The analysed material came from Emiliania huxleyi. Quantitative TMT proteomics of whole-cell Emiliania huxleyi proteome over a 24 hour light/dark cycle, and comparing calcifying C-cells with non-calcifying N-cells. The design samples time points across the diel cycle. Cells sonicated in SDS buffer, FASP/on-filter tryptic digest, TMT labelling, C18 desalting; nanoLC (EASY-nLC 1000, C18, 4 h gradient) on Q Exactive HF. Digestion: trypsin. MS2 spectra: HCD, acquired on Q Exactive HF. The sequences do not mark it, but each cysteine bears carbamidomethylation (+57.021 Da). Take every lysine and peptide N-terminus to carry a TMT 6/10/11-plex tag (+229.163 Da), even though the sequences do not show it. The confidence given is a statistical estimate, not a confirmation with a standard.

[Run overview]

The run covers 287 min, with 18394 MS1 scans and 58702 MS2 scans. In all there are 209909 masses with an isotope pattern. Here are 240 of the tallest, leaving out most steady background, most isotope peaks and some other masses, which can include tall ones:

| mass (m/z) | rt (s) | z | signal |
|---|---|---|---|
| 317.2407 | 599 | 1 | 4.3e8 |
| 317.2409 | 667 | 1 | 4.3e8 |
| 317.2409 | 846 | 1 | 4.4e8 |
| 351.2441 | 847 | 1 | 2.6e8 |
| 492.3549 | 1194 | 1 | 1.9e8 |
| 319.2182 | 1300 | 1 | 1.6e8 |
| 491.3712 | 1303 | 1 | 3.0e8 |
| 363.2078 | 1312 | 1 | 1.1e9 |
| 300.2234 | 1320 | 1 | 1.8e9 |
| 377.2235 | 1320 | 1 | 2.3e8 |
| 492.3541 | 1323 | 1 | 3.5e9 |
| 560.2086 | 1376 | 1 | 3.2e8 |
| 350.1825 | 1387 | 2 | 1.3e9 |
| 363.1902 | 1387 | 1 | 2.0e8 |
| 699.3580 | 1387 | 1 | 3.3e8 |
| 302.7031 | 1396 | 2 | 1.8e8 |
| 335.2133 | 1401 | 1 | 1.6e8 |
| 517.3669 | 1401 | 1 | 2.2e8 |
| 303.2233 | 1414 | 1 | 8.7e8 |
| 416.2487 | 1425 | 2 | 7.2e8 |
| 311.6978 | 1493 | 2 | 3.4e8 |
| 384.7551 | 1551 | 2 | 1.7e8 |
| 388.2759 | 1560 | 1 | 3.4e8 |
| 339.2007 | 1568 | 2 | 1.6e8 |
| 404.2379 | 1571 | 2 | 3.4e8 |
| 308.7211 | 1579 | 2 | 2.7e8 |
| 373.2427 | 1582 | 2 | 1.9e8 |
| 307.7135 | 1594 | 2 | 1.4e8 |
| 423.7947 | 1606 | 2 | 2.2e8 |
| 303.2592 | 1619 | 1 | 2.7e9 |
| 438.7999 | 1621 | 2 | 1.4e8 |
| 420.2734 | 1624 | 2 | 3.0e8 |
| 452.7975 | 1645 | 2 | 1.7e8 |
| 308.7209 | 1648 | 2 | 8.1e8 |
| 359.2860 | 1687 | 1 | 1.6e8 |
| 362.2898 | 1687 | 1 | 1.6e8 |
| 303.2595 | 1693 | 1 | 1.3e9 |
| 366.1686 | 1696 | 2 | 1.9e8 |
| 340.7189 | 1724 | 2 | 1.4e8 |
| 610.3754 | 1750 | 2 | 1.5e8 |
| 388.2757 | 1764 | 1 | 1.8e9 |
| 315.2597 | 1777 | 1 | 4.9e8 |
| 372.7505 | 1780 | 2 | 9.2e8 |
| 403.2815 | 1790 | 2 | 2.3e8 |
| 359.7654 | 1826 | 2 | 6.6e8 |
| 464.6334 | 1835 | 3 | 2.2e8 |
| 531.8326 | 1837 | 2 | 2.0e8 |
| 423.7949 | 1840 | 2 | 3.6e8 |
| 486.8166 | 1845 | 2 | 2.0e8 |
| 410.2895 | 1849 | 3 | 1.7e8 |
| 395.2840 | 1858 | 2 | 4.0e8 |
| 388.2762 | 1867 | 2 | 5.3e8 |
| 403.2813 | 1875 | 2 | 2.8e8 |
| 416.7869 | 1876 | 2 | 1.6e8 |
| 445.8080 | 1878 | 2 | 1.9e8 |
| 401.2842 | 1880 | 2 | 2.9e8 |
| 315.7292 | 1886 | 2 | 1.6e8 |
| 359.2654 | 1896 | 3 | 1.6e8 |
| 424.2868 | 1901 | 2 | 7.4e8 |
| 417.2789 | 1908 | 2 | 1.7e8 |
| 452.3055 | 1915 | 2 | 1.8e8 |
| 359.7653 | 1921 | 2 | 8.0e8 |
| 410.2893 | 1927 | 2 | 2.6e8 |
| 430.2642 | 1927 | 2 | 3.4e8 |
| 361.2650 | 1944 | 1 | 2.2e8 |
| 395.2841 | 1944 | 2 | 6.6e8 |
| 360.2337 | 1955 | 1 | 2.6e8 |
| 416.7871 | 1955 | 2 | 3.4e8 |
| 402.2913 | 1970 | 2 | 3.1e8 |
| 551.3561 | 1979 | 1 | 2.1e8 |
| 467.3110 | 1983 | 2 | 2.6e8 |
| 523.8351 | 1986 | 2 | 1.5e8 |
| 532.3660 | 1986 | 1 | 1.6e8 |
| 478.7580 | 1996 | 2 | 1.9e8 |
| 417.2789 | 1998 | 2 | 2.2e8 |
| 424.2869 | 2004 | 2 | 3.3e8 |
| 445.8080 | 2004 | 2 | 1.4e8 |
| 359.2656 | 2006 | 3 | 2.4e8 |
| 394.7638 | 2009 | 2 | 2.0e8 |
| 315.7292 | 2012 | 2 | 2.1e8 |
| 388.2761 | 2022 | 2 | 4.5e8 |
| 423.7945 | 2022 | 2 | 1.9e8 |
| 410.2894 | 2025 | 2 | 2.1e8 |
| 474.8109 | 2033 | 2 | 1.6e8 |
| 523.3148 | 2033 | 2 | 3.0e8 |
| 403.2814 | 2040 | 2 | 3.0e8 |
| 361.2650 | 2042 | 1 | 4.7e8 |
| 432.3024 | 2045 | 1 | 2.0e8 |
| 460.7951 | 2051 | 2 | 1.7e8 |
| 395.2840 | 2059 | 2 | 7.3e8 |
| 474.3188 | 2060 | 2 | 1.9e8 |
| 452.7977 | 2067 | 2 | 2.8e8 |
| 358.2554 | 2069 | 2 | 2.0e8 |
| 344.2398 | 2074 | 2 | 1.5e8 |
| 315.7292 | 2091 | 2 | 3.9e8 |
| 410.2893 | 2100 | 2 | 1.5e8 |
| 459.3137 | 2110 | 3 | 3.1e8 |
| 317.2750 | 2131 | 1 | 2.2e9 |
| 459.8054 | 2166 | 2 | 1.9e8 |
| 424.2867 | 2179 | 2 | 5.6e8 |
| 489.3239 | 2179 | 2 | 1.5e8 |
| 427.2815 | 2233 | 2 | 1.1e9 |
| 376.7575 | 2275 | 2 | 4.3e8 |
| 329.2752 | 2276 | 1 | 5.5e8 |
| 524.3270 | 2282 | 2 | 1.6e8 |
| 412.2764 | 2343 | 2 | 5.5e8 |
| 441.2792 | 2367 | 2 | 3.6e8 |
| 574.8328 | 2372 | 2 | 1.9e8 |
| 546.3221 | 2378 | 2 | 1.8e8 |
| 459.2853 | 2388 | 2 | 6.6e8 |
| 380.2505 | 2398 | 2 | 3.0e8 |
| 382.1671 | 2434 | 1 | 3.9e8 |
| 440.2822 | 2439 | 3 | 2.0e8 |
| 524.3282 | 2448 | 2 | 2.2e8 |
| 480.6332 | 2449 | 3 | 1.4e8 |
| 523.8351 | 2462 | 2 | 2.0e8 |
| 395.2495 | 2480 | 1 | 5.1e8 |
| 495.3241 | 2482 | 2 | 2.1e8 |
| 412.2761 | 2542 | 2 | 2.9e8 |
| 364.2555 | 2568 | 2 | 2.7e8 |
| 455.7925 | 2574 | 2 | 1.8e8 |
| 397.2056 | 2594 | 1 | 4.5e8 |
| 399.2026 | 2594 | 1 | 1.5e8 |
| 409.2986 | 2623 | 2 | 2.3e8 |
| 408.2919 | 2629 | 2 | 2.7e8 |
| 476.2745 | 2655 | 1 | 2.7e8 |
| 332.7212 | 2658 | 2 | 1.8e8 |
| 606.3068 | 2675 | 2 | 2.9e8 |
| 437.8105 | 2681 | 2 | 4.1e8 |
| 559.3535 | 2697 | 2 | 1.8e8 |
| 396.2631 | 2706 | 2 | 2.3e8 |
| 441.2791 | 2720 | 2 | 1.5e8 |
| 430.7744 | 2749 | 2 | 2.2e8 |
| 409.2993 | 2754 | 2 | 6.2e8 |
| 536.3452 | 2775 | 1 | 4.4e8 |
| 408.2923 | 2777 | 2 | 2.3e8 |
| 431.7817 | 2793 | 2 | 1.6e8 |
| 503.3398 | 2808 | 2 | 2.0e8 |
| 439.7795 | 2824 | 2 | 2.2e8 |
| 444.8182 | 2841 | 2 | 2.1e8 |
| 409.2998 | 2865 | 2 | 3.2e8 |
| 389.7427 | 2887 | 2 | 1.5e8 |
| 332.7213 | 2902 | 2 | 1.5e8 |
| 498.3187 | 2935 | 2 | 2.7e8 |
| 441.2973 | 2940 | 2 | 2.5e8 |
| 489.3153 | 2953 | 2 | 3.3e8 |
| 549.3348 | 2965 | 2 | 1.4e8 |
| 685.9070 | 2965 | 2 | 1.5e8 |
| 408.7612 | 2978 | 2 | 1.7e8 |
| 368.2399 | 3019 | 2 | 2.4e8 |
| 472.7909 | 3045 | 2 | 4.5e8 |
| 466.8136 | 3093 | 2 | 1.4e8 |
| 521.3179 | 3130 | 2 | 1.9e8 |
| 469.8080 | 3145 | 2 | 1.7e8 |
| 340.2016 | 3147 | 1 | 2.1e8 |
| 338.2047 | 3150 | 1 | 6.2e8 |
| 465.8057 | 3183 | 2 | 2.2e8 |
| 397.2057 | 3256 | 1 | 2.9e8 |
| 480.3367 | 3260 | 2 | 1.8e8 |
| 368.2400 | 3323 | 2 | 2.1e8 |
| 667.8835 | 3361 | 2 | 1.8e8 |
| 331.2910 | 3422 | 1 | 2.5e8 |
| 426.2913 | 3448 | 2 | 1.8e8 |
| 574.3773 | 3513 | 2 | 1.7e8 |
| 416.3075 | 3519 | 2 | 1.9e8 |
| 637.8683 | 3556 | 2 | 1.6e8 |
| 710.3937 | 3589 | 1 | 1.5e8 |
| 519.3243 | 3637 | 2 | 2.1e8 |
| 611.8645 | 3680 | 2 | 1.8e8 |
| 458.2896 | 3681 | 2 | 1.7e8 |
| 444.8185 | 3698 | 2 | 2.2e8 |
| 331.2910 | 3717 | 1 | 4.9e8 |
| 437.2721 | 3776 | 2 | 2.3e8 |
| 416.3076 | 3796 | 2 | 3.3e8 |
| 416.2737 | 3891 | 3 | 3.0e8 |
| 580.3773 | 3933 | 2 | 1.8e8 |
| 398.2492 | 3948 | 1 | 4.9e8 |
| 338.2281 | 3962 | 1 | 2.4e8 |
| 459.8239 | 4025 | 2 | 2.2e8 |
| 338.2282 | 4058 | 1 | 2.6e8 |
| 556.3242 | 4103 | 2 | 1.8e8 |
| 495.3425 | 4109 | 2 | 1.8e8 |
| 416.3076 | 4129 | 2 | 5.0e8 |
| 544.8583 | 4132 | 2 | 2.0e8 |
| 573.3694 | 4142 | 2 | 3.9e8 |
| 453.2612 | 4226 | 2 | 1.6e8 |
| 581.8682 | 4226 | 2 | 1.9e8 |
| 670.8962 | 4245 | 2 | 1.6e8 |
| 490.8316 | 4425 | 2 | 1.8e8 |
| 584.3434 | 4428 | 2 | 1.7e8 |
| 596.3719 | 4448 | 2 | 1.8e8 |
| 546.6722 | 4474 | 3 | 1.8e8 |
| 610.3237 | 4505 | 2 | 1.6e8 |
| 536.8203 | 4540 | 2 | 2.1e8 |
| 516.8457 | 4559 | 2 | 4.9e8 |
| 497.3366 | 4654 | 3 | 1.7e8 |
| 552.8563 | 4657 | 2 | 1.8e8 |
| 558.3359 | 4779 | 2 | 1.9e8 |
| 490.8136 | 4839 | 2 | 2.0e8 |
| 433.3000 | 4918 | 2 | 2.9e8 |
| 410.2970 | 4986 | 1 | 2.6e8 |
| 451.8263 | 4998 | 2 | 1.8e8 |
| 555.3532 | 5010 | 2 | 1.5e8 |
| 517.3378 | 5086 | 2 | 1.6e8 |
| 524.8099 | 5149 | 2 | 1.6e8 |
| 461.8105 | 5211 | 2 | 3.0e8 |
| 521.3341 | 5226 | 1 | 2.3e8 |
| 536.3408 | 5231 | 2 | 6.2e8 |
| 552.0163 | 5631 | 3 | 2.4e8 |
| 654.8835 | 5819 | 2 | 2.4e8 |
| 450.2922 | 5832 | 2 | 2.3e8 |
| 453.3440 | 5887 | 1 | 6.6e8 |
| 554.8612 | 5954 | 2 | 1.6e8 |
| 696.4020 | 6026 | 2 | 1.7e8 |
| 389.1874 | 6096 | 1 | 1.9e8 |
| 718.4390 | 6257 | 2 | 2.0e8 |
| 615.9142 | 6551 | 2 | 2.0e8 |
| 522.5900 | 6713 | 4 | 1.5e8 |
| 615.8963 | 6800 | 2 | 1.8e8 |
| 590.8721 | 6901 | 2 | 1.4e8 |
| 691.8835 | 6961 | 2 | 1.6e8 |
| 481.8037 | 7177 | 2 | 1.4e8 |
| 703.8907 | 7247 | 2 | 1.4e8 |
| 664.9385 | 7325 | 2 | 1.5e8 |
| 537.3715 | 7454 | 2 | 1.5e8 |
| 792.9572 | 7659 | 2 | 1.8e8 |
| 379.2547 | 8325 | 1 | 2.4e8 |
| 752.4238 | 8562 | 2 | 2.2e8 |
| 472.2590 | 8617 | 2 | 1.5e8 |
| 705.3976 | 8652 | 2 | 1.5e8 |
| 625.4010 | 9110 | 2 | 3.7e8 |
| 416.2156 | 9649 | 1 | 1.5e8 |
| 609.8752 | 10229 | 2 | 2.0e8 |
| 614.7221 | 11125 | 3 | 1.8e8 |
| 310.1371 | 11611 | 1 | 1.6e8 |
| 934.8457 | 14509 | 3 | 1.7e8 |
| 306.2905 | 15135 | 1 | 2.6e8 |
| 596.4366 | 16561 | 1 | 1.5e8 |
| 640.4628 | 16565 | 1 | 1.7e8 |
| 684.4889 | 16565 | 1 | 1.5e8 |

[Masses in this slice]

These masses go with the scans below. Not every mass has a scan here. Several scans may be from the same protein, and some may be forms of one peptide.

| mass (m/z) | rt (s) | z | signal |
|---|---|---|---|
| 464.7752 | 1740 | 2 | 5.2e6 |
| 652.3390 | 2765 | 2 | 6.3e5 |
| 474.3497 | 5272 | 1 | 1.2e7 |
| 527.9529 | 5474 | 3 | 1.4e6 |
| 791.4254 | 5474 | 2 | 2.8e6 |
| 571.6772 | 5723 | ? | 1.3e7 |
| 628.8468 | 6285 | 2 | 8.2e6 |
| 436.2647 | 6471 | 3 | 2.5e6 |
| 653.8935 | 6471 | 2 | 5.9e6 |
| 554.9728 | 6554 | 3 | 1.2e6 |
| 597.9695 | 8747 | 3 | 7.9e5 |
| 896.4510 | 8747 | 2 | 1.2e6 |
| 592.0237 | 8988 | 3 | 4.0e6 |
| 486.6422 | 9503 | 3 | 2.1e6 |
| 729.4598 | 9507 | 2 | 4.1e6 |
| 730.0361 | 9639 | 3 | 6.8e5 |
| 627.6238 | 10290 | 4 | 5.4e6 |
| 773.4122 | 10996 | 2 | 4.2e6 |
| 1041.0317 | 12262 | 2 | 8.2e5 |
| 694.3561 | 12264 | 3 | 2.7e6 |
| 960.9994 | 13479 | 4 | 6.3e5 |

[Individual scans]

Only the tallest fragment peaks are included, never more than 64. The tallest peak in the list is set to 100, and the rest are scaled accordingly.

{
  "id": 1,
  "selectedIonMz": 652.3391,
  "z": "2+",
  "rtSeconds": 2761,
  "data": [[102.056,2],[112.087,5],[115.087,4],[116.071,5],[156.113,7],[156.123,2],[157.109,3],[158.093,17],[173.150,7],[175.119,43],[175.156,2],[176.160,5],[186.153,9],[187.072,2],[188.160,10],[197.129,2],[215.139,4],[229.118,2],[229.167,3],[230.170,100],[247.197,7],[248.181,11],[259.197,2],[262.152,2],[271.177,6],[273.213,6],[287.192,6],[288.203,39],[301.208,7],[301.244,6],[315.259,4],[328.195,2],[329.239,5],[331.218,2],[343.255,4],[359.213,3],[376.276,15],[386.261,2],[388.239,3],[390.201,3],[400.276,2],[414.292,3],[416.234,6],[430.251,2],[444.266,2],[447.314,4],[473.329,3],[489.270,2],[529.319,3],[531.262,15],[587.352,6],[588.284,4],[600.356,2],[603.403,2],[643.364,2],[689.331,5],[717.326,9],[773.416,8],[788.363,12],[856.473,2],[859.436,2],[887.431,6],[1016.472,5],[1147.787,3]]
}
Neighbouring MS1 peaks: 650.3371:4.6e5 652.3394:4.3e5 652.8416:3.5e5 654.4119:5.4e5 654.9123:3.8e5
Putative peptide: GEDGEAVELR
Chance of being right: 99%
Explained peaks:
- 175.119: y1
- 288.203: y2
- 587.352: y5
- 773.416: y7
- 287.192: b1
- 416.234: b2
- 531.262: b3
- 588.284: b4
- 717.326: b5
- 788.363: b6
- 887.431: b7
- 1016.472: b8
- 157.109: y1-H2O
- 158.093: y1-NH3
- 271.177: y2-NH3
- 259.197: a1
- 388.239: a2
- 689.331: a5
- 859.436: a7
- 102.056: immonium E
- 112.087: immonium R-NH3
- 230.170: tag ion

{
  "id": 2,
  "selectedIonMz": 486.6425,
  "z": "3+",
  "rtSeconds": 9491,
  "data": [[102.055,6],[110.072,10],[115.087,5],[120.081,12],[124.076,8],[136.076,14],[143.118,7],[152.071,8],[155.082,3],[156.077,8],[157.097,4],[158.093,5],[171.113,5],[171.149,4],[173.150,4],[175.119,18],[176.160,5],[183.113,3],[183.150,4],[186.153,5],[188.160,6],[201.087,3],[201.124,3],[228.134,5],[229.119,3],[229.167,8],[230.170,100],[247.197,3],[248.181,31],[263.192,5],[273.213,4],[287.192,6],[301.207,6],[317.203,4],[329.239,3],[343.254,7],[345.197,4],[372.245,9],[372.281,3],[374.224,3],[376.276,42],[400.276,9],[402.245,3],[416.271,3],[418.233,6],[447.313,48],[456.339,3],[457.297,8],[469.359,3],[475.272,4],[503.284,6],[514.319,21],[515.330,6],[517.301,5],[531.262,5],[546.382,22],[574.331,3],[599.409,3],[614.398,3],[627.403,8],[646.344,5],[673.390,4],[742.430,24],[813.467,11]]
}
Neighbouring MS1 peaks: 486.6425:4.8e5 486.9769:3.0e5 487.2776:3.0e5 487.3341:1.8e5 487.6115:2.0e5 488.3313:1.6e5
Putative peptide: GLGGLDAVVAK
Chance of being right: 99%
Explained peaks:
- 376.276: y1
- 447.313: y2
- 546.382: y3
- 287.192: b1
- 400.276: b2
- 457.297: b3
- 514.319: b4
- 627.403: b5
- 742.430: b6
- 813.467: b7
- 372.281: a2
- 599.409: a5
- 228.134: internal LGG
- 230.170: tag ion

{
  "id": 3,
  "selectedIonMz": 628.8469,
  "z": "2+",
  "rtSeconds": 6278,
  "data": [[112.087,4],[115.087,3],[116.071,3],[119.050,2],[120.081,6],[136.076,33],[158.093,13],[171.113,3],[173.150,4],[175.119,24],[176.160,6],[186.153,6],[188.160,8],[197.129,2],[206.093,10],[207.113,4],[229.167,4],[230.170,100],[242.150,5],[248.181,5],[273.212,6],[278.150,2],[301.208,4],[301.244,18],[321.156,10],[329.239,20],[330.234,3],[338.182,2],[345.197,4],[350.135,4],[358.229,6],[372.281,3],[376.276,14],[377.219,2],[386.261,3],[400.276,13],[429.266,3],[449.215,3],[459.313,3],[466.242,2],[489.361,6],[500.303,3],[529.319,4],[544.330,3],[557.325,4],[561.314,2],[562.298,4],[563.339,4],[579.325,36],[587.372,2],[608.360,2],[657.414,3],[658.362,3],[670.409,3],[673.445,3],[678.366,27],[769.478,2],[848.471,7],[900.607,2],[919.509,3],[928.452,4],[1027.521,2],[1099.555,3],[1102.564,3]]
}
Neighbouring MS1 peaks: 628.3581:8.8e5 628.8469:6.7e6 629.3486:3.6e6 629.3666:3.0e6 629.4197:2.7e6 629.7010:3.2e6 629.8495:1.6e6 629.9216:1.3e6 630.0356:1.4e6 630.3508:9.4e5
Putative peptide: VAYDIGAYR
Chance of being right: 99%
Explained peaks:
- 175.119: y1
- 338.182: y2
- 466.242: y4
- 579.325: y5
- 928.452: y8
- 329.239: b1
- 400.276: b2
- 563.339: b3
- 678.366: b4
- 848.471: b6
- 919.509: b7
- 158.093: y1-NH3
- 321.156: y2-NH3
- 449.215: y4-NH3
- 562.298: y5-NH3
- 301.244: a1
- 372.281: a2
- 171.113: internal IG
- 242.150: internal IGA
- 350.135: internal AYD
- 112.087: immonium R-NH3
- 136.076: immonium Y
- 230.170: tag ion

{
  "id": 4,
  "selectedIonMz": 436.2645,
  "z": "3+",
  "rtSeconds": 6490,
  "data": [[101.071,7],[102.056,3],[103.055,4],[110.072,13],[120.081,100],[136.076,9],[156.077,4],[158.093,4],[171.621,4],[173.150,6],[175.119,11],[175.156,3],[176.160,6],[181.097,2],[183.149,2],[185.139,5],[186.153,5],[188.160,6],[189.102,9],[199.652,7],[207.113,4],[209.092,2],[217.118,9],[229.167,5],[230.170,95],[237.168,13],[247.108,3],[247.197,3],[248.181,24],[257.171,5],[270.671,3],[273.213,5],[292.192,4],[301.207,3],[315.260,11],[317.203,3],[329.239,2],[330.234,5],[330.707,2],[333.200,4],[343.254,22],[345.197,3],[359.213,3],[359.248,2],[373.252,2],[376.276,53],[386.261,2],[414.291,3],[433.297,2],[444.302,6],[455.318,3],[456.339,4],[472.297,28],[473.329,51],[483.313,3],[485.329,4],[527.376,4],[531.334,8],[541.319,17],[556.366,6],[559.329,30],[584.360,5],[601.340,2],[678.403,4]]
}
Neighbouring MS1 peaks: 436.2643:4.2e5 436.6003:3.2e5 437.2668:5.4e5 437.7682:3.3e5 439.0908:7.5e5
Putative peptide: LESFQPK
Chance of being right: 90%
Explained peaks:
- 376.276: y1
- 473.329: y2
- 237.168: y2++
- 343.254: b1
- 472.297: b2
- 559.329: b3
- 359.248: y1-NH3
- 455.318: y2-H2O
- 584.360: y3-NH3
- 541.319: b3-H2O
- 315.260: a1
- 444.302: a2
- 531.334: a3
- 101.071: immonium Q
- 102.056: immonium E
- 120.081: immonium F
- 230.170: tag ion

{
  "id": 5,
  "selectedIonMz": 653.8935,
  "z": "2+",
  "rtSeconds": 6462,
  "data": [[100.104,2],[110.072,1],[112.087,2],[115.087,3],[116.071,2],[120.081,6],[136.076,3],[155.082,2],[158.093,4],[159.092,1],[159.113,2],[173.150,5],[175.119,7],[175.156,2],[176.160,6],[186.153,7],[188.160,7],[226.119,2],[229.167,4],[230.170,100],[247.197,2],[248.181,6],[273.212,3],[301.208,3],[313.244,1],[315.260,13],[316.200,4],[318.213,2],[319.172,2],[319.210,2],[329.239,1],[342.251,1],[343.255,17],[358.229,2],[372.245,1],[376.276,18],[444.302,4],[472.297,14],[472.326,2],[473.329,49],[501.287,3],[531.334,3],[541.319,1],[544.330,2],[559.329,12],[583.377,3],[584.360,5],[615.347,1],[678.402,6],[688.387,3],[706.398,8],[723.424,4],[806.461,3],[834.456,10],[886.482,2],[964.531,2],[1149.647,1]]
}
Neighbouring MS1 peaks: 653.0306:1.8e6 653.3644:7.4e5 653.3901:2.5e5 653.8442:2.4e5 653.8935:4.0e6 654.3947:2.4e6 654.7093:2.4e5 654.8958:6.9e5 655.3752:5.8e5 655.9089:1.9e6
Same neutral mass as scan 4, at another charge and at about the same time. Recurring here: that scan's b1, b2, b3, y1 and y2.
Putative peptide: LESFQPK
Chance of being right: 99%
Explained peaks:
- 376.276: y1
- 473.329: y2
- 964.531: y6
- 343.255: b1
- 472.297: b2
- 559.329: b3
- 706.398: b4
- 834.456: b5
- 583.377: y3-H2O
- 584.360: y3-NH3
- 541.319: b3-H2O
- 688.387: b4-H2O
- 315.260: a1
- 444.302: a2
- 531.334: a3
- 678.402: a4
- 806.461: a5
- 226.119: internal QP
- 120.081: immonium F
- 230.170: tag ion

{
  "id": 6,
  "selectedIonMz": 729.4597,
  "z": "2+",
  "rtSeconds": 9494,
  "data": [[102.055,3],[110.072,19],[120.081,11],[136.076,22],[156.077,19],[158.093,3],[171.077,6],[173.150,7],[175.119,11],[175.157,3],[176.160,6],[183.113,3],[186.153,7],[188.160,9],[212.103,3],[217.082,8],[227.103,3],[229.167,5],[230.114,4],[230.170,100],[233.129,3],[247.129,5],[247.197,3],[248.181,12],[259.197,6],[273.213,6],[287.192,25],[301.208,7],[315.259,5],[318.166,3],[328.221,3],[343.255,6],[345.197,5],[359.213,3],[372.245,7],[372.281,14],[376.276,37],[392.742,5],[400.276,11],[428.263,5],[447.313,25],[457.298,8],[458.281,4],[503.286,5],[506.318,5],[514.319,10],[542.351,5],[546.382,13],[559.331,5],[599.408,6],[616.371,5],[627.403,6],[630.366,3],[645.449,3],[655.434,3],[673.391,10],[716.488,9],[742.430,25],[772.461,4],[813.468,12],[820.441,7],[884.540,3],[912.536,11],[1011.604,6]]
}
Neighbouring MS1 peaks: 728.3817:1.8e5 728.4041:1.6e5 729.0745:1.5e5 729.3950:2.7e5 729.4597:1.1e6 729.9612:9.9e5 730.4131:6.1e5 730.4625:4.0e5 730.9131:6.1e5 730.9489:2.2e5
Same neutral mass as scan 2, in a different charge state and at about the same time. Recurring here: scan 2's b3, b4, b5, b6, b7, y1, y2 and y3.
Putative peptide: GLGGLDAVVAK
Chance of being right: 99%
Explained peaks:
- 376.276: y1
- 447.313: y2
- 546.382: y3
- 645.449: y4
- 716.488: y5
- 287.192: b1
- 400.276: b2
- 457.298: b3
- 514.319: b4
- 627.403: b5
- 742.430: b6
- 813.468: b7
- 912.536: b8
- 1011.604: b9
- 259.197: a1
- 372.281: a2
- 599.408: a5
- 884.540: a8
- 230.170: tag ion

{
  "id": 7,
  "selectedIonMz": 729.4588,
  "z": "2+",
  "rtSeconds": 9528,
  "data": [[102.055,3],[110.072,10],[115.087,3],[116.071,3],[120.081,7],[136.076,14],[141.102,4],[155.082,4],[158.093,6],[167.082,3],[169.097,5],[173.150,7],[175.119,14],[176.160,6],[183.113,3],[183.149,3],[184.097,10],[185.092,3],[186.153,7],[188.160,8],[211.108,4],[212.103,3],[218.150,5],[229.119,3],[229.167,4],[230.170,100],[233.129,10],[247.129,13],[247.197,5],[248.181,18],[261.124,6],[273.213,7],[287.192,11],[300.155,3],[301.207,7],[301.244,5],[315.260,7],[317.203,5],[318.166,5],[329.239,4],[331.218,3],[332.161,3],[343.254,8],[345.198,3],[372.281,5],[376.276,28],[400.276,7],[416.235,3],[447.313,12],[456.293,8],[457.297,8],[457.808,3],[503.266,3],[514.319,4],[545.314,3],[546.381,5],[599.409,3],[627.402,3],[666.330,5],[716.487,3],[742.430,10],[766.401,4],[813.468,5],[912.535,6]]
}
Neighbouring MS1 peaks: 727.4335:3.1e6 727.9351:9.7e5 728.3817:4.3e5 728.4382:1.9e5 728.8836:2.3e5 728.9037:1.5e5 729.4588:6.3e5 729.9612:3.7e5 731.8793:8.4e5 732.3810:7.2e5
The same precursor as scan 6. Shared peaks include that scan's b5, b6, b7, b8, y1, y2, y3 and y5.
Putative peptide: GLGGLDAVVAK
Chance of being right: 99%
Explained peaks:
- 376.276: y1
- 447.313: y2
- 546.381: y3
- 716.487: y5
- 287.192: b1
- 400.276: b2
- 457.297: b3
- 514.319: b4
- 627.402: b5
- 742.430: b6
- 813.468: b7
- 912.535: b8
- 372.281: a2
- 599.409: a5
- 300.155: internal LDA
- 230.170: tag ion

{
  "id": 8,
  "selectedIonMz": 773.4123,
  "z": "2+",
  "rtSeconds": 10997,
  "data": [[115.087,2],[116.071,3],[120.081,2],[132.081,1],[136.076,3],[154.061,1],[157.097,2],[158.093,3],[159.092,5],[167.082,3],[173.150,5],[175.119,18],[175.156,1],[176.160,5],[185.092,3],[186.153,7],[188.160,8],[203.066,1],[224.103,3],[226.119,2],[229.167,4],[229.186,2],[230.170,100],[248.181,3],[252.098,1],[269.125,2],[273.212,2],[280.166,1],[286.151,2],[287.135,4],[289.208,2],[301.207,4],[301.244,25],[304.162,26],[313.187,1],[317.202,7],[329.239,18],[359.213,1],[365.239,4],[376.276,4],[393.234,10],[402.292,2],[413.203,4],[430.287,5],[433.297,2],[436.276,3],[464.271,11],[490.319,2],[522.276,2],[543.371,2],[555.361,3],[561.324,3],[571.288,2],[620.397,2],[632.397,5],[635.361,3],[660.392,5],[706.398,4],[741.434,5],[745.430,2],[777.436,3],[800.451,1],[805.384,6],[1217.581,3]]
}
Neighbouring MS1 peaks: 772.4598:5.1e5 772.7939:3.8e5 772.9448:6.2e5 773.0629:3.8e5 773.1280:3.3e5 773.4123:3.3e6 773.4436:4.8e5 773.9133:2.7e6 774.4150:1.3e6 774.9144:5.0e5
Putative peptide: VPSLDWISDER
Chance of being right: 60%
Explained peaks:
- 175.119: y1
- 304.162: y2
- 805.384: y6
- 1217.581: y10
- 329.239: b1
- 741.434: b5
- 158.093: y1-NH3
- 286.151: y2-H2O
- 287.135: y2-NH3
- 301.244: a1
- 413.203: internal PSLD
- 159.092: immonium W
- 230.170: tag ion
Probably co-isolated: SLLSDYFGGK, 2+, precursor 772.94. Ions: y1 376.276, b2 430.287, y2 433.297, y3 490.319, b3 543.371, b5 745.430, y5 800.451

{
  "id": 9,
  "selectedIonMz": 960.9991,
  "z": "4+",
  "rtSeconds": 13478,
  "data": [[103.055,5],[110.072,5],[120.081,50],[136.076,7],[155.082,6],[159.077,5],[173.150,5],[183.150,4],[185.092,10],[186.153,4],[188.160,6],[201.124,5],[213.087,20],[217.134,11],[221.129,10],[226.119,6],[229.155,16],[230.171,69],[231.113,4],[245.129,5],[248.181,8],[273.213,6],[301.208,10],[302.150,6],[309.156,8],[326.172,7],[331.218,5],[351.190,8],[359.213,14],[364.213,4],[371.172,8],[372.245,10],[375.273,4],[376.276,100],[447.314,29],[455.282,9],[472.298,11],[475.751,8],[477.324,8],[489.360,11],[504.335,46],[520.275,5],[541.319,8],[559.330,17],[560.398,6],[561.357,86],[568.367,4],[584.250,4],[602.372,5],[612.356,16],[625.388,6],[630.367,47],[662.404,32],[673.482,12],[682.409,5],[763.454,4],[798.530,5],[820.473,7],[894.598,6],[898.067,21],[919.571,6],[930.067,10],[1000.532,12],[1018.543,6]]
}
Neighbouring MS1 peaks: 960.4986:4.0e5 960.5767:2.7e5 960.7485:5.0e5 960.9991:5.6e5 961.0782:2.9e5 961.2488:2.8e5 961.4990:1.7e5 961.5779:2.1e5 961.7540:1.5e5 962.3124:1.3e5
Putative peptide: EISAPFGSLPDLSQTDASHDIVFTFNGTTGGAK selected as M+2
Chance of being right: 90%
Explained peaks:
- 376.276: y1
- 447.314: y2
- 504.335: y3
- 561.357: y4
- 662.404: y5
- 763.454: y6
- 820.473: y7
- 359.213: b1
- 472.298: b2
- 559.330: b3
- 630.367: b4
- 1018.543: b8
- 541.319: b3-H2O
- 612.356: b4-H2O
- 1000.532: b8-H2O
- 331.218: a1
- 602.372: a4
- 159.077: internal SA
- 185.092: internal PD-CO
- 201.124: internal IS
- 213.087: internal PD
- 217.134: internal PF-CO
- 245.129: internal PF
- 302.150: internal PFG
- 326.172: internal LPD
- 110.072: immonium H
- 120.081: immonium F
- 230.171: tag ion

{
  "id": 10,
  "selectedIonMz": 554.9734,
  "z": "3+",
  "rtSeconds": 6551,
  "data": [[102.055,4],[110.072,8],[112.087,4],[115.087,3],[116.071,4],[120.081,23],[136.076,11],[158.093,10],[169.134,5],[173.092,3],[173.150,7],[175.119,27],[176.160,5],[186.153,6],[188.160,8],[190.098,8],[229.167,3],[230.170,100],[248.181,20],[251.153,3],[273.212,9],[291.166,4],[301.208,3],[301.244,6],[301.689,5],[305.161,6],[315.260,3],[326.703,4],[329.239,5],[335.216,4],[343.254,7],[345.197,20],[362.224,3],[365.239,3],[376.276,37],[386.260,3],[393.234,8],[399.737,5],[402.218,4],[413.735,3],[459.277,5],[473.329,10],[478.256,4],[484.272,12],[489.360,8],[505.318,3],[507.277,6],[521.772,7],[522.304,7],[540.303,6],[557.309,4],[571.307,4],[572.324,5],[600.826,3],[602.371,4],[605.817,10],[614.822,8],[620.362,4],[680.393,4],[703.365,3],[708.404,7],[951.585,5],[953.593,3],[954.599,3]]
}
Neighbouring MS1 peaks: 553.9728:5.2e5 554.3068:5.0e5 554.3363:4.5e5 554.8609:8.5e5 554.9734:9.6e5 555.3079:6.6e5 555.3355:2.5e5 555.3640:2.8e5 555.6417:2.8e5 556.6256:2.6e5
Putative peptide: DRPVEESVSLFR
Chance of being right: 99%
Explained peaks:
- 175.119: y1
- 522.304: y4
- 708.404: y6
- 345.197: b1
- 251.153: b2++
- 413.735: b5++
- 478.256: b6++
- 521.772: b7++
- 571.307: b8++
- 614.822: b9++
- 158.093: y1-NH3
- 305.161: y2-NH3
- 484.272: b2-NH3
- 291.166: b3-NH3++
- 680.393: b4-NH3
- 605.817: b9-H2O++
- 102.055: immonium E
- 112.087: immonium R-NH3
- 120.081: immonium F
- 230.170: tag ion

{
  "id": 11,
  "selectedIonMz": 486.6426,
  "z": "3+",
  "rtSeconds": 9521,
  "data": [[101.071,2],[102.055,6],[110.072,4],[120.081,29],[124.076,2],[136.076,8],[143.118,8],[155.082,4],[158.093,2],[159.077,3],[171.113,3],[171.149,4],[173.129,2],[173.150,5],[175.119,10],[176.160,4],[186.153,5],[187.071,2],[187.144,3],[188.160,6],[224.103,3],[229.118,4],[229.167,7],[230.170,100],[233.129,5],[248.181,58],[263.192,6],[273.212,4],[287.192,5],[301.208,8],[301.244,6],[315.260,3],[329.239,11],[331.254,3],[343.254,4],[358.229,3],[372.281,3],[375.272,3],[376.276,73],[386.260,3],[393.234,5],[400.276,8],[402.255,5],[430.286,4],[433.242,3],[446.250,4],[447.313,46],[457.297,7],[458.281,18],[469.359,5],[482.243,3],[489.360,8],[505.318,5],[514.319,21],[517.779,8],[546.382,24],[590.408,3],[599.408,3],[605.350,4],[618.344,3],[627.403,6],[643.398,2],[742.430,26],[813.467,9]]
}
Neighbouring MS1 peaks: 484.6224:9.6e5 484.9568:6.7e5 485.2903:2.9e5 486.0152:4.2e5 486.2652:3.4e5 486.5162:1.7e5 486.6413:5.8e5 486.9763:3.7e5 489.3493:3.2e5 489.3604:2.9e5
The same precursor as scan 2. The peaks in common include that scan's b3, b4, b5, b6, b7, y1, y2 and y3.
Putative peptide: GLGGLDAVVAK
Chance of being right: 99%
Explained peaks:
- 376.276: y1
- 447.313: y2
- 546.382: y3
- 287.192: b1
- 400.276: b2
- 457.297: b3
- 514.319: b4
- 627.403: b5
- 742.430: b6
- 813.467: b7
- 430.286: y2-NH3
- 372.281: a2
- 599.408: a5
- 230.170: tag ion

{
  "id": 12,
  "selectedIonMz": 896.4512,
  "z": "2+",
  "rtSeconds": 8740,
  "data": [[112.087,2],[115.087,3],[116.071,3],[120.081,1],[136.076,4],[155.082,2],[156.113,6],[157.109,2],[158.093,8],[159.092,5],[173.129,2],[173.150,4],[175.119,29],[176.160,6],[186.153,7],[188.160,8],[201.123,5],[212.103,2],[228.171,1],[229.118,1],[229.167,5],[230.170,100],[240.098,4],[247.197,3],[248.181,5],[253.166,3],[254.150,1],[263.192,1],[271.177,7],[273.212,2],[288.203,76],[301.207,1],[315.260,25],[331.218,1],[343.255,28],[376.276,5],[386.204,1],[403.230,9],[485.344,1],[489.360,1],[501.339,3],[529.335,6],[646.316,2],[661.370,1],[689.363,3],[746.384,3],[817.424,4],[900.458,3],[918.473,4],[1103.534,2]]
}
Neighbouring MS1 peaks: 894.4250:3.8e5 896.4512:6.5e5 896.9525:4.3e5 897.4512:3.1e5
Putative peptide: IWCGATVEQDDLR
Chance of being right: 99%
Explained peaks:
- 175.119: y1
- 288.203: y2
- 403.230: y3
- 646.316: y5
- 1103.534: y10
- 343.255: b1
- 529.335: b2
- 689.363: b3
- 746.384: b4
- 817.424: b5
- 918.473: b6
- 157.109: y1-H2O
- 158.093: y1-NH3
- 271.177: y2-NH3
- 386.204: y3-NH3
- 900.458: b6-H2O
- 315.260: a1
- 501.339: a2
- 661.370: a3
- 173.129: internal TV-CO
- 201.123: internal TV
- 229.118: internal VE
- 112.087: immonium R-NH3
- 159.092: immonium W
- 230.170: tag ion

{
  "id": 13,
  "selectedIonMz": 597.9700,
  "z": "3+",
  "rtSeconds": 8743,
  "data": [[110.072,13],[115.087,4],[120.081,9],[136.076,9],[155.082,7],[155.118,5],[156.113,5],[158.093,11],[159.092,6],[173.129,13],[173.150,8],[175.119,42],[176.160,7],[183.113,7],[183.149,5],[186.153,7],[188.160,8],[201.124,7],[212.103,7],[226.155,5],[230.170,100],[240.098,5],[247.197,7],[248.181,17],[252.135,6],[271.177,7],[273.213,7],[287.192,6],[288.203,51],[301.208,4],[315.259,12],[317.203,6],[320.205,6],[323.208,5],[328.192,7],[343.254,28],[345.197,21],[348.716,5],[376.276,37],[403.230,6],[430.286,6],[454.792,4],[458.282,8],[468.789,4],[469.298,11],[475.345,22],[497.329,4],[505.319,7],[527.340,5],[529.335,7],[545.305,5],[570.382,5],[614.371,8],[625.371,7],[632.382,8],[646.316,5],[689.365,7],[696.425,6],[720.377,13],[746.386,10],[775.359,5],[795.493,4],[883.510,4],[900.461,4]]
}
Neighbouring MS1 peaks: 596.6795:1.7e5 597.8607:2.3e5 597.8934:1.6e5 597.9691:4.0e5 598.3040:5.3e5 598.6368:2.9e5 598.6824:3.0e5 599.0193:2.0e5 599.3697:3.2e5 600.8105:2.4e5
Same neutral mass as scan 12, at another charge and at about the same time. Shared peaks include that scan's b1, b2, b3, b4, y1, y2, y3 and y5.
Putative peptide: IWCGATVEQDDLR
Chance of being right: 99%
Explained peaks:
- 175.119: y1
- 288.203: y2
- 403.230: y3
- 646.316: y5
- 775.359: y6
- 343.254: b1
- 529.335: b2
- 689.365: b3
- 746.386: b4
- 158.093: y1-NH3
- 271.177: y2-NH3
- 900.461: b6-H2O
- 315.259: a1
- 159.092: immonium W
- 230.170: tag ion

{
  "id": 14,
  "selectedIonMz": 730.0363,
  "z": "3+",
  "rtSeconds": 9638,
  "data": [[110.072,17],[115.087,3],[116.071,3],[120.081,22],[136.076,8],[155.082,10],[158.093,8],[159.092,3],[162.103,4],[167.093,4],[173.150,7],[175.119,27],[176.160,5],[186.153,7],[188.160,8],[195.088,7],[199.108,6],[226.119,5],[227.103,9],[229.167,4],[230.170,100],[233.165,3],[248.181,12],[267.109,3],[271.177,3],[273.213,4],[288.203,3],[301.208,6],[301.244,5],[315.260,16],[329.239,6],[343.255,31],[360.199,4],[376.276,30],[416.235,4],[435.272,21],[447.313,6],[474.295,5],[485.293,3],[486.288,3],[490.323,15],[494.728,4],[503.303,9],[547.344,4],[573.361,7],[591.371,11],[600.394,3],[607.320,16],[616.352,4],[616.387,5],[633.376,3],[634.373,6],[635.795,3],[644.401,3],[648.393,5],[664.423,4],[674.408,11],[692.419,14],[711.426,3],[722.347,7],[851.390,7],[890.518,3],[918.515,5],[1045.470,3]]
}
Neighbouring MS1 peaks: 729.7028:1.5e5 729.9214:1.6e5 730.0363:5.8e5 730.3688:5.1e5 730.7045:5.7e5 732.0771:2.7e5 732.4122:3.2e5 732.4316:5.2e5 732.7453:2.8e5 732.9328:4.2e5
Putative peptide: LFTTPEPGAGHEDGDFLR
Chance of being right: 99%
Explained peaks:
- 175.119: y1
- 288.203: y2
- 435.272: y3
- 607.320: y5
- 722.347: y6
- 851.390: y7
- 494.728: y8++
- 1045.470: y9
- 635.795: y12++
- 343.255: b1
- 490.323: b2
- 591.371: b3
- 692.419: b4
- 918.515: b6
- 158.093: y1-NH3
- 271.177: y2-NH3
- 573.361: b3-H2O
- 674.408: b4-H2O
- 315.260: a1
- 664.423: a4
- 890.518: a6
- 155.082: internal PG
- 167.093: internal GH-CO
- 195.088: internal GH
- 199.108: internal TP
- 226.119: internal PGA
- 227.103: internal PE
- 267.109: internal HE
- 110.072: immonium H
- 120.081: immonium F
- 230.170: tag ion

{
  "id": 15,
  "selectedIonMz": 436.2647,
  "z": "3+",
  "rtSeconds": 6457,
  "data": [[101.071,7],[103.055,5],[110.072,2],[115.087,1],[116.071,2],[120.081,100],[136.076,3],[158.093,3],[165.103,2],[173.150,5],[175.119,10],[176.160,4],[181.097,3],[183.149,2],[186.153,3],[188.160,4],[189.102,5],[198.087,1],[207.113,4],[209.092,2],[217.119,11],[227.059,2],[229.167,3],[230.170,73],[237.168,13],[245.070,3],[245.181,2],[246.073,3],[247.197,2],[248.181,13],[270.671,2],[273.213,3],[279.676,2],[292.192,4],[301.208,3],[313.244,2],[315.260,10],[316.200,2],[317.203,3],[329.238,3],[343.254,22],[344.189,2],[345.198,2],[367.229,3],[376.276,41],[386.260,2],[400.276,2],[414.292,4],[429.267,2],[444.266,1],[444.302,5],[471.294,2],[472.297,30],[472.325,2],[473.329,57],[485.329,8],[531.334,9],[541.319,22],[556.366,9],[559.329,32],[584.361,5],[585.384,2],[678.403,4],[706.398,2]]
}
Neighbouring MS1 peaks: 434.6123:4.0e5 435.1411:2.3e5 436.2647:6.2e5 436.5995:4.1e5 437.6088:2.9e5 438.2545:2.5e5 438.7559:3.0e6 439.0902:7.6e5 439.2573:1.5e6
The same neutral mass as scan 5, in a different charge state and at about the same time. Shared peaks include that scan's b1, b2, b3, b4, y1 and y2.
Putative peptide: LESFQPK
Chance of being right: 98%
Explained peaks:
- 376.276: y1
- 473.329: y2
- 237.168: y2++
- 343.254: b1
- 472.297: b2
- 559.329: b3
- 706.398: b4
- 584.361: y3-NH3
- 541.319: b3-H2O
- 315.260: a1
- 444.302: a2
- 531.334: a3
- 678.403: a4
- 101.071: immonium Q
- 120.081: immonium F
- 230.170: tag ion

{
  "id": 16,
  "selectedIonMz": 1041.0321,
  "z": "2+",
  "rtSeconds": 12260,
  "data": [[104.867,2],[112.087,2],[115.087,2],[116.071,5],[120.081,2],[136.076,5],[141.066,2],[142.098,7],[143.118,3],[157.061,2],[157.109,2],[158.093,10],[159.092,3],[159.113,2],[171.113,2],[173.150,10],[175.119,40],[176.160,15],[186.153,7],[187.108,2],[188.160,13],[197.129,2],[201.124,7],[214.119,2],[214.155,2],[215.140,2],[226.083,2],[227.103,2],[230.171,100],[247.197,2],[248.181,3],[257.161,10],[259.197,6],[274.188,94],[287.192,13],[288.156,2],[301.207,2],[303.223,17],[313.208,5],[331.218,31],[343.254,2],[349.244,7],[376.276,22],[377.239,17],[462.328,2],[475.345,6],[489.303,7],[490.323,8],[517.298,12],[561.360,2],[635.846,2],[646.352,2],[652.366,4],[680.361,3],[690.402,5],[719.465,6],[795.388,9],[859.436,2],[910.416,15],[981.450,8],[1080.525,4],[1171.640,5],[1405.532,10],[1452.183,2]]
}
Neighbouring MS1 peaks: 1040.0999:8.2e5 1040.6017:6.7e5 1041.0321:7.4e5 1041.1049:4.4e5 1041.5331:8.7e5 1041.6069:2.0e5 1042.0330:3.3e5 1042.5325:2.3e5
Putative peptide: TWYDDAVNQLGLSDVR
Chance of being right: 99%
Explained peaks:
- 175.119: y1
- 274.188: y2
- 646.352: y6
- 1171.640: y11
- 331.218: b1
- 517.298: b2
- 680.361: b3
- 795.388: b4
- 910.416: b5
- 981.450: b6
- 1080.525: b7
- 157.109: y1-H2O
- 158.093: y1-NH3
- 257.161: y2-NH3
- 303.223: a1
- 489.303: a2
- 652.366: a3
- 143.118: internal AV-CO
- 171.113: internal AV
- 201.124: internal LS
- 214.119: internal VN
- 112.087: immonium R-NH3
- 136.076: immonium Y
- 159.092: immonium W
- 230.171: tag ion

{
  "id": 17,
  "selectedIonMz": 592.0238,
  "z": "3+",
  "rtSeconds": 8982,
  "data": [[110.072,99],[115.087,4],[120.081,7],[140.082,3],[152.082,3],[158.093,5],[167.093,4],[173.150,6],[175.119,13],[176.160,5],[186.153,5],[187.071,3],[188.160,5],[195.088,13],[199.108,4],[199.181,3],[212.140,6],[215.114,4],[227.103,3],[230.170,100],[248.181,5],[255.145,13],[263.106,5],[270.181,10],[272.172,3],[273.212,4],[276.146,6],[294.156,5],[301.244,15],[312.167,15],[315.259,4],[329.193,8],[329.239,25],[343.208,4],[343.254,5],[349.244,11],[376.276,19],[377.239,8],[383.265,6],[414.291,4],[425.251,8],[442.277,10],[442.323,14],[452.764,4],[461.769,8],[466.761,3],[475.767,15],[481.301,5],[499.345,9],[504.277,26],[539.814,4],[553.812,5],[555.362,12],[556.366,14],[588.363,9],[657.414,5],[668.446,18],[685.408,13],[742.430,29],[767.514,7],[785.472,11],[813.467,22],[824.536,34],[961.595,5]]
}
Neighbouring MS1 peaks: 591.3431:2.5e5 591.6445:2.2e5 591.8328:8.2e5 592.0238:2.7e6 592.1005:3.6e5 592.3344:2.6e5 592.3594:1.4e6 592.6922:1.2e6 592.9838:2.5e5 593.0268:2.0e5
Putative peptide: VLGGEGAHGVLILGPR
Chance of being right: 99%
Explained peaks:
- 175.119: y1
- 272.172: y2
- 329.193: y3
- 442.277: y4
- 555.362: y5
- 668.446: y6
- 767.514: y7
- 824.536: y8
- 961.595: y9
- 481.301: y9++
- 329.239: b1
- 442.323: b2
- 499.345: b3
- 556.366: b4
- 685.408: b5
- 742.430: b6
- 813.467: b7
- 475.767: b8++
- 504.277: b9++
- 553.812: b10++
- 158.093: y1-NH3
- 255.145: y2-NH3
- 312.167: y3-NH3
- 425.251: y4-NH3
- 466.761: b8-H2O++
- 301.244: a1
- 657.414: a5
- 785.472: a7
- 167.093: internal HG-CO
- 187.071: internal GE
- 195.088: internal HG
- 270.181: internal GVL
- 294.156: internal HGV
- 383.265: internal GVLI
- 110.072: immonium H
- 230.170: tag ion

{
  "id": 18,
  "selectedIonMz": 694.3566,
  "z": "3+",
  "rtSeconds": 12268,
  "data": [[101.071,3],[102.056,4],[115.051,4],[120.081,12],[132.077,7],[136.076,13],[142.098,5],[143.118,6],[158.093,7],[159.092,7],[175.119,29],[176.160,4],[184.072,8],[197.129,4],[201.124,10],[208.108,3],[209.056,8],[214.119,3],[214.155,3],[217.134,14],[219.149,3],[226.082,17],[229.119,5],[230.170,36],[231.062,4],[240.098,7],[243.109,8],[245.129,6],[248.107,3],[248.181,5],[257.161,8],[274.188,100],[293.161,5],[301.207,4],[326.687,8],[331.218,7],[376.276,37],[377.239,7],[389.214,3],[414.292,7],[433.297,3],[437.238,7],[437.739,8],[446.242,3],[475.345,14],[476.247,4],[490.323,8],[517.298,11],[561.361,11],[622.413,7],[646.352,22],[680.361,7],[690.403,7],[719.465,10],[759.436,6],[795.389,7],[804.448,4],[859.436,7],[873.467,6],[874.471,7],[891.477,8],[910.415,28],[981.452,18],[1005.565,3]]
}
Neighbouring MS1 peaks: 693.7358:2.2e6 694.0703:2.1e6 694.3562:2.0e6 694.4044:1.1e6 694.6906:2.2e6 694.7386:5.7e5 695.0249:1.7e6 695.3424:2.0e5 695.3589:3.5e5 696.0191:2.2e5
Same neutral mass as scan 16, in a different charge state and at about the same time. Shared peaks include scan 16's b2, b3, b4, b5, b6, y1, y2 and y6.
Putative peptide: TWYDDAVNQLGLSDVR
Chance of being right: 99%
Explained peaks:
- 175.119: y1
- 274.188: y2
- 389.214: y3
- 476.247: y4
- 646.352: y6
- 759.436: y7
- 331.218: b1
- 517.298: b2
- 680.361: b3
- 795.389: b4
- 910.415: b5
- 981.452: b6
- 158.093: y1-NH3
- 257.161: y2-NH3
- 201.124: internal LS
- 214.119: internal VN
- 231.062: internal DD
- 243.109: internal NQ
- 101.071: immonium Q
- 136.076: immonium Y
- 159.092: immonium W
- 230.170: tag ion

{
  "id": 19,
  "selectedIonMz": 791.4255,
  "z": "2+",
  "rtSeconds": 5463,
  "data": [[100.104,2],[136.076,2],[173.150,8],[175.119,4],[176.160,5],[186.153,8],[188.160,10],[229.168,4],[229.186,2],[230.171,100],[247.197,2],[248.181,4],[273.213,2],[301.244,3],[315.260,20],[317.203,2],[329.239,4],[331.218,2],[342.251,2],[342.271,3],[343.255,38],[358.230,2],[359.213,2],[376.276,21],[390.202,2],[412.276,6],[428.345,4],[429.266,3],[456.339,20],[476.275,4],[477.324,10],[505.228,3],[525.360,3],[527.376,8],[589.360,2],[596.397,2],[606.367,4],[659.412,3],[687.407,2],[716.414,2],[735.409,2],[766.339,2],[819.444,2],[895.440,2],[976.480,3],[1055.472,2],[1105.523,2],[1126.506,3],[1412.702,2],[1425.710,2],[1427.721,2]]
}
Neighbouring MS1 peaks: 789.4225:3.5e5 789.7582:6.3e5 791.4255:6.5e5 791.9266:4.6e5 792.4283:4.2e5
Putative peptide: LLACCEETK
Chance of being right: 99%
Explained peaks:
- 376.276: y1
- 477.324: y2
- 606.367: y3
- 735.409: y4
- 895.440: y5
- 1055.472: y6
- 1126.506: y7
- 343.255: b1
- 456.339: b2
- 527.376: b3
- 687.407: b4
- 976.480: b6
- 1105.523: b7
- 315.260: a1
- 428.345: a2
- 659.412: a4
- 230.171: tag ion

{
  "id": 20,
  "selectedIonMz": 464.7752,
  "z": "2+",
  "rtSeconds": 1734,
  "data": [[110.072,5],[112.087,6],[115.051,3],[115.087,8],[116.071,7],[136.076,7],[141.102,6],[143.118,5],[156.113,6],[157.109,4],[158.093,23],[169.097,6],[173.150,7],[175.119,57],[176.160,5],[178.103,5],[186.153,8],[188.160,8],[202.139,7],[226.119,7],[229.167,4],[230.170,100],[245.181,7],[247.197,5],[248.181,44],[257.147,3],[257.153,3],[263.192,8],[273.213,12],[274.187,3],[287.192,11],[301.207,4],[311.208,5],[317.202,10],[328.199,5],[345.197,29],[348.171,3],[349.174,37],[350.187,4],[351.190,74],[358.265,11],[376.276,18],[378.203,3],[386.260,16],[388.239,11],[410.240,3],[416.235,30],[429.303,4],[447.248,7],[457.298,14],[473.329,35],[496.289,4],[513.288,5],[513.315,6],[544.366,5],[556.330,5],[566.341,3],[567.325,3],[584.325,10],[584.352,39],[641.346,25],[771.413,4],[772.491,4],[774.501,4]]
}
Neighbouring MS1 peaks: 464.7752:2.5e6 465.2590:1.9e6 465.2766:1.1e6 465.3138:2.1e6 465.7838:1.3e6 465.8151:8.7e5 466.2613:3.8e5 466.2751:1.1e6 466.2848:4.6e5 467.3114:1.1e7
Putative peptide: DAPAGLR
Chance of being right: 99%
Explained peaks:
- 175.119: y1
- 513.315: y5
- 584.352: y6
- 345.197: b1
- 416.235: b2
- 513.288: b3
- 584.325: b4
- 641.346: b5
- 157.109: y1-H2O
- 158.093: y1-NH3
- 328.199: y3-NH3
- 496.289: y5-NH3
- 567.325: y6-NH3
- 317.202: a1
- 388.239: a2
- 556.330: a4
- 226.119: internal PAG
- 112.087: immonium R-NH3
- 230.170: tag ion

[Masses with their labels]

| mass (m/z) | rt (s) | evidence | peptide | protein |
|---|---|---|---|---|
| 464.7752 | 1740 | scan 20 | DAPAGLR | phosphoserine transaminase (A0A7S3RVX9) |
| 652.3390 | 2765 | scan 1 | GEDGEAVELR | glutamine--tRNA ligase (R1DD38) |
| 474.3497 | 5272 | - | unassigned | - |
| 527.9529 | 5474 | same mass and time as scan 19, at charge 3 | LLACCEETK | phosphoserine transaminase (A0A7S3RVX9) |
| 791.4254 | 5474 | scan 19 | LLACCEETK | phosphoserine transaminase (A0A7S3RVX9) |
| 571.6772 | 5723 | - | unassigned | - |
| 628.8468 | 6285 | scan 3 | VAYDIGAYR | phosphoserine transaminase (A0A7S3RVX9) |
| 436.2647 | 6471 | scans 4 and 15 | LESFQPK | phosphoserine transaminase (A0A7S3RVX9) |
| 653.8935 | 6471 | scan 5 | LESFQPK | phosphoserine transaminase (A0A7S3RVX9) |
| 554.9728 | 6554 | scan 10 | DRPVEESVSLFR | glutamine--tRNA ligase (R1DD38) |
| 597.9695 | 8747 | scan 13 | IWCGATVEQDDLR | phosphoserine transaminase (A0A7S3RVX9) |
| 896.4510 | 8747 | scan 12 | IWCGATVEQDDLR | phosphoserine transaminase (A0A7S3RVX9) |
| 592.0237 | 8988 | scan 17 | VLGGEGAHGVLILGPR | phosphoserine transaminase (A0A7S3RVX9) |
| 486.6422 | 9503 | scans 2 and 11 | GLGGLDAVVAK | phosphoserine transaminase (A0A7S3RVX9) |
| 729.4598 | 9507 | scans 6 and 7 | GLGGLDAVVAK | phosphoserine transaminase (A0A7S3RVX9) |
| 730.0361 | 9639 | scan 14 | LFTTPEPGAGHEDGDFLR | glutamine--tRNA ligase (R1DD38) |
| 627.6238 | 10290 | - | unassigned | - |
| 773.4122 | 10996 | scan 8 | VPSLDWISDER (uncertain) | phosphoserine transaminase (A0A7S3RVX9), if the peptide is right |
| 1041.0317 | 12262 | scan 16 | TWYDDAVNQLGLSDVR | phosphoserine transaminase (A0A7S3RVX9) |
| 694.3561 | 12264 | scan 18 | TWYDDAVNQLGLSDVR | phosphoserine transaminase (A0A7S3RVX9) |
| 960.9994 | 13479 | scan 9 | EISAPFGSLPDLSQTDASHDIVFTFNGTTGGAK selected as M+2 | phosphoserine transaminase (A0A7S3RVX9) |

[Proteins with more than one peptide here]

- Scans 1, 10 and 14: 3 peptides of glutamine--tRNA ligase (EMIHUDRAFT_441722, R1DD38). These scans cover residues 196-207, 478-487 and 529-546 of its 611 residues.
- Scans 2, 3, 4, 5, 6, 7, 9, 11, 12, 13, 15, 16, 17, 18, 19 and 20: 9 peptides of phosphoserine transaminase (EHUX00137_LOCUS9085, A0A7S3RVX9). These scans cover residues 65-73, 119-167, 211-226, 231-237, 282-292 and 354-382 of its 399 residues. Scan 8 may belong here too.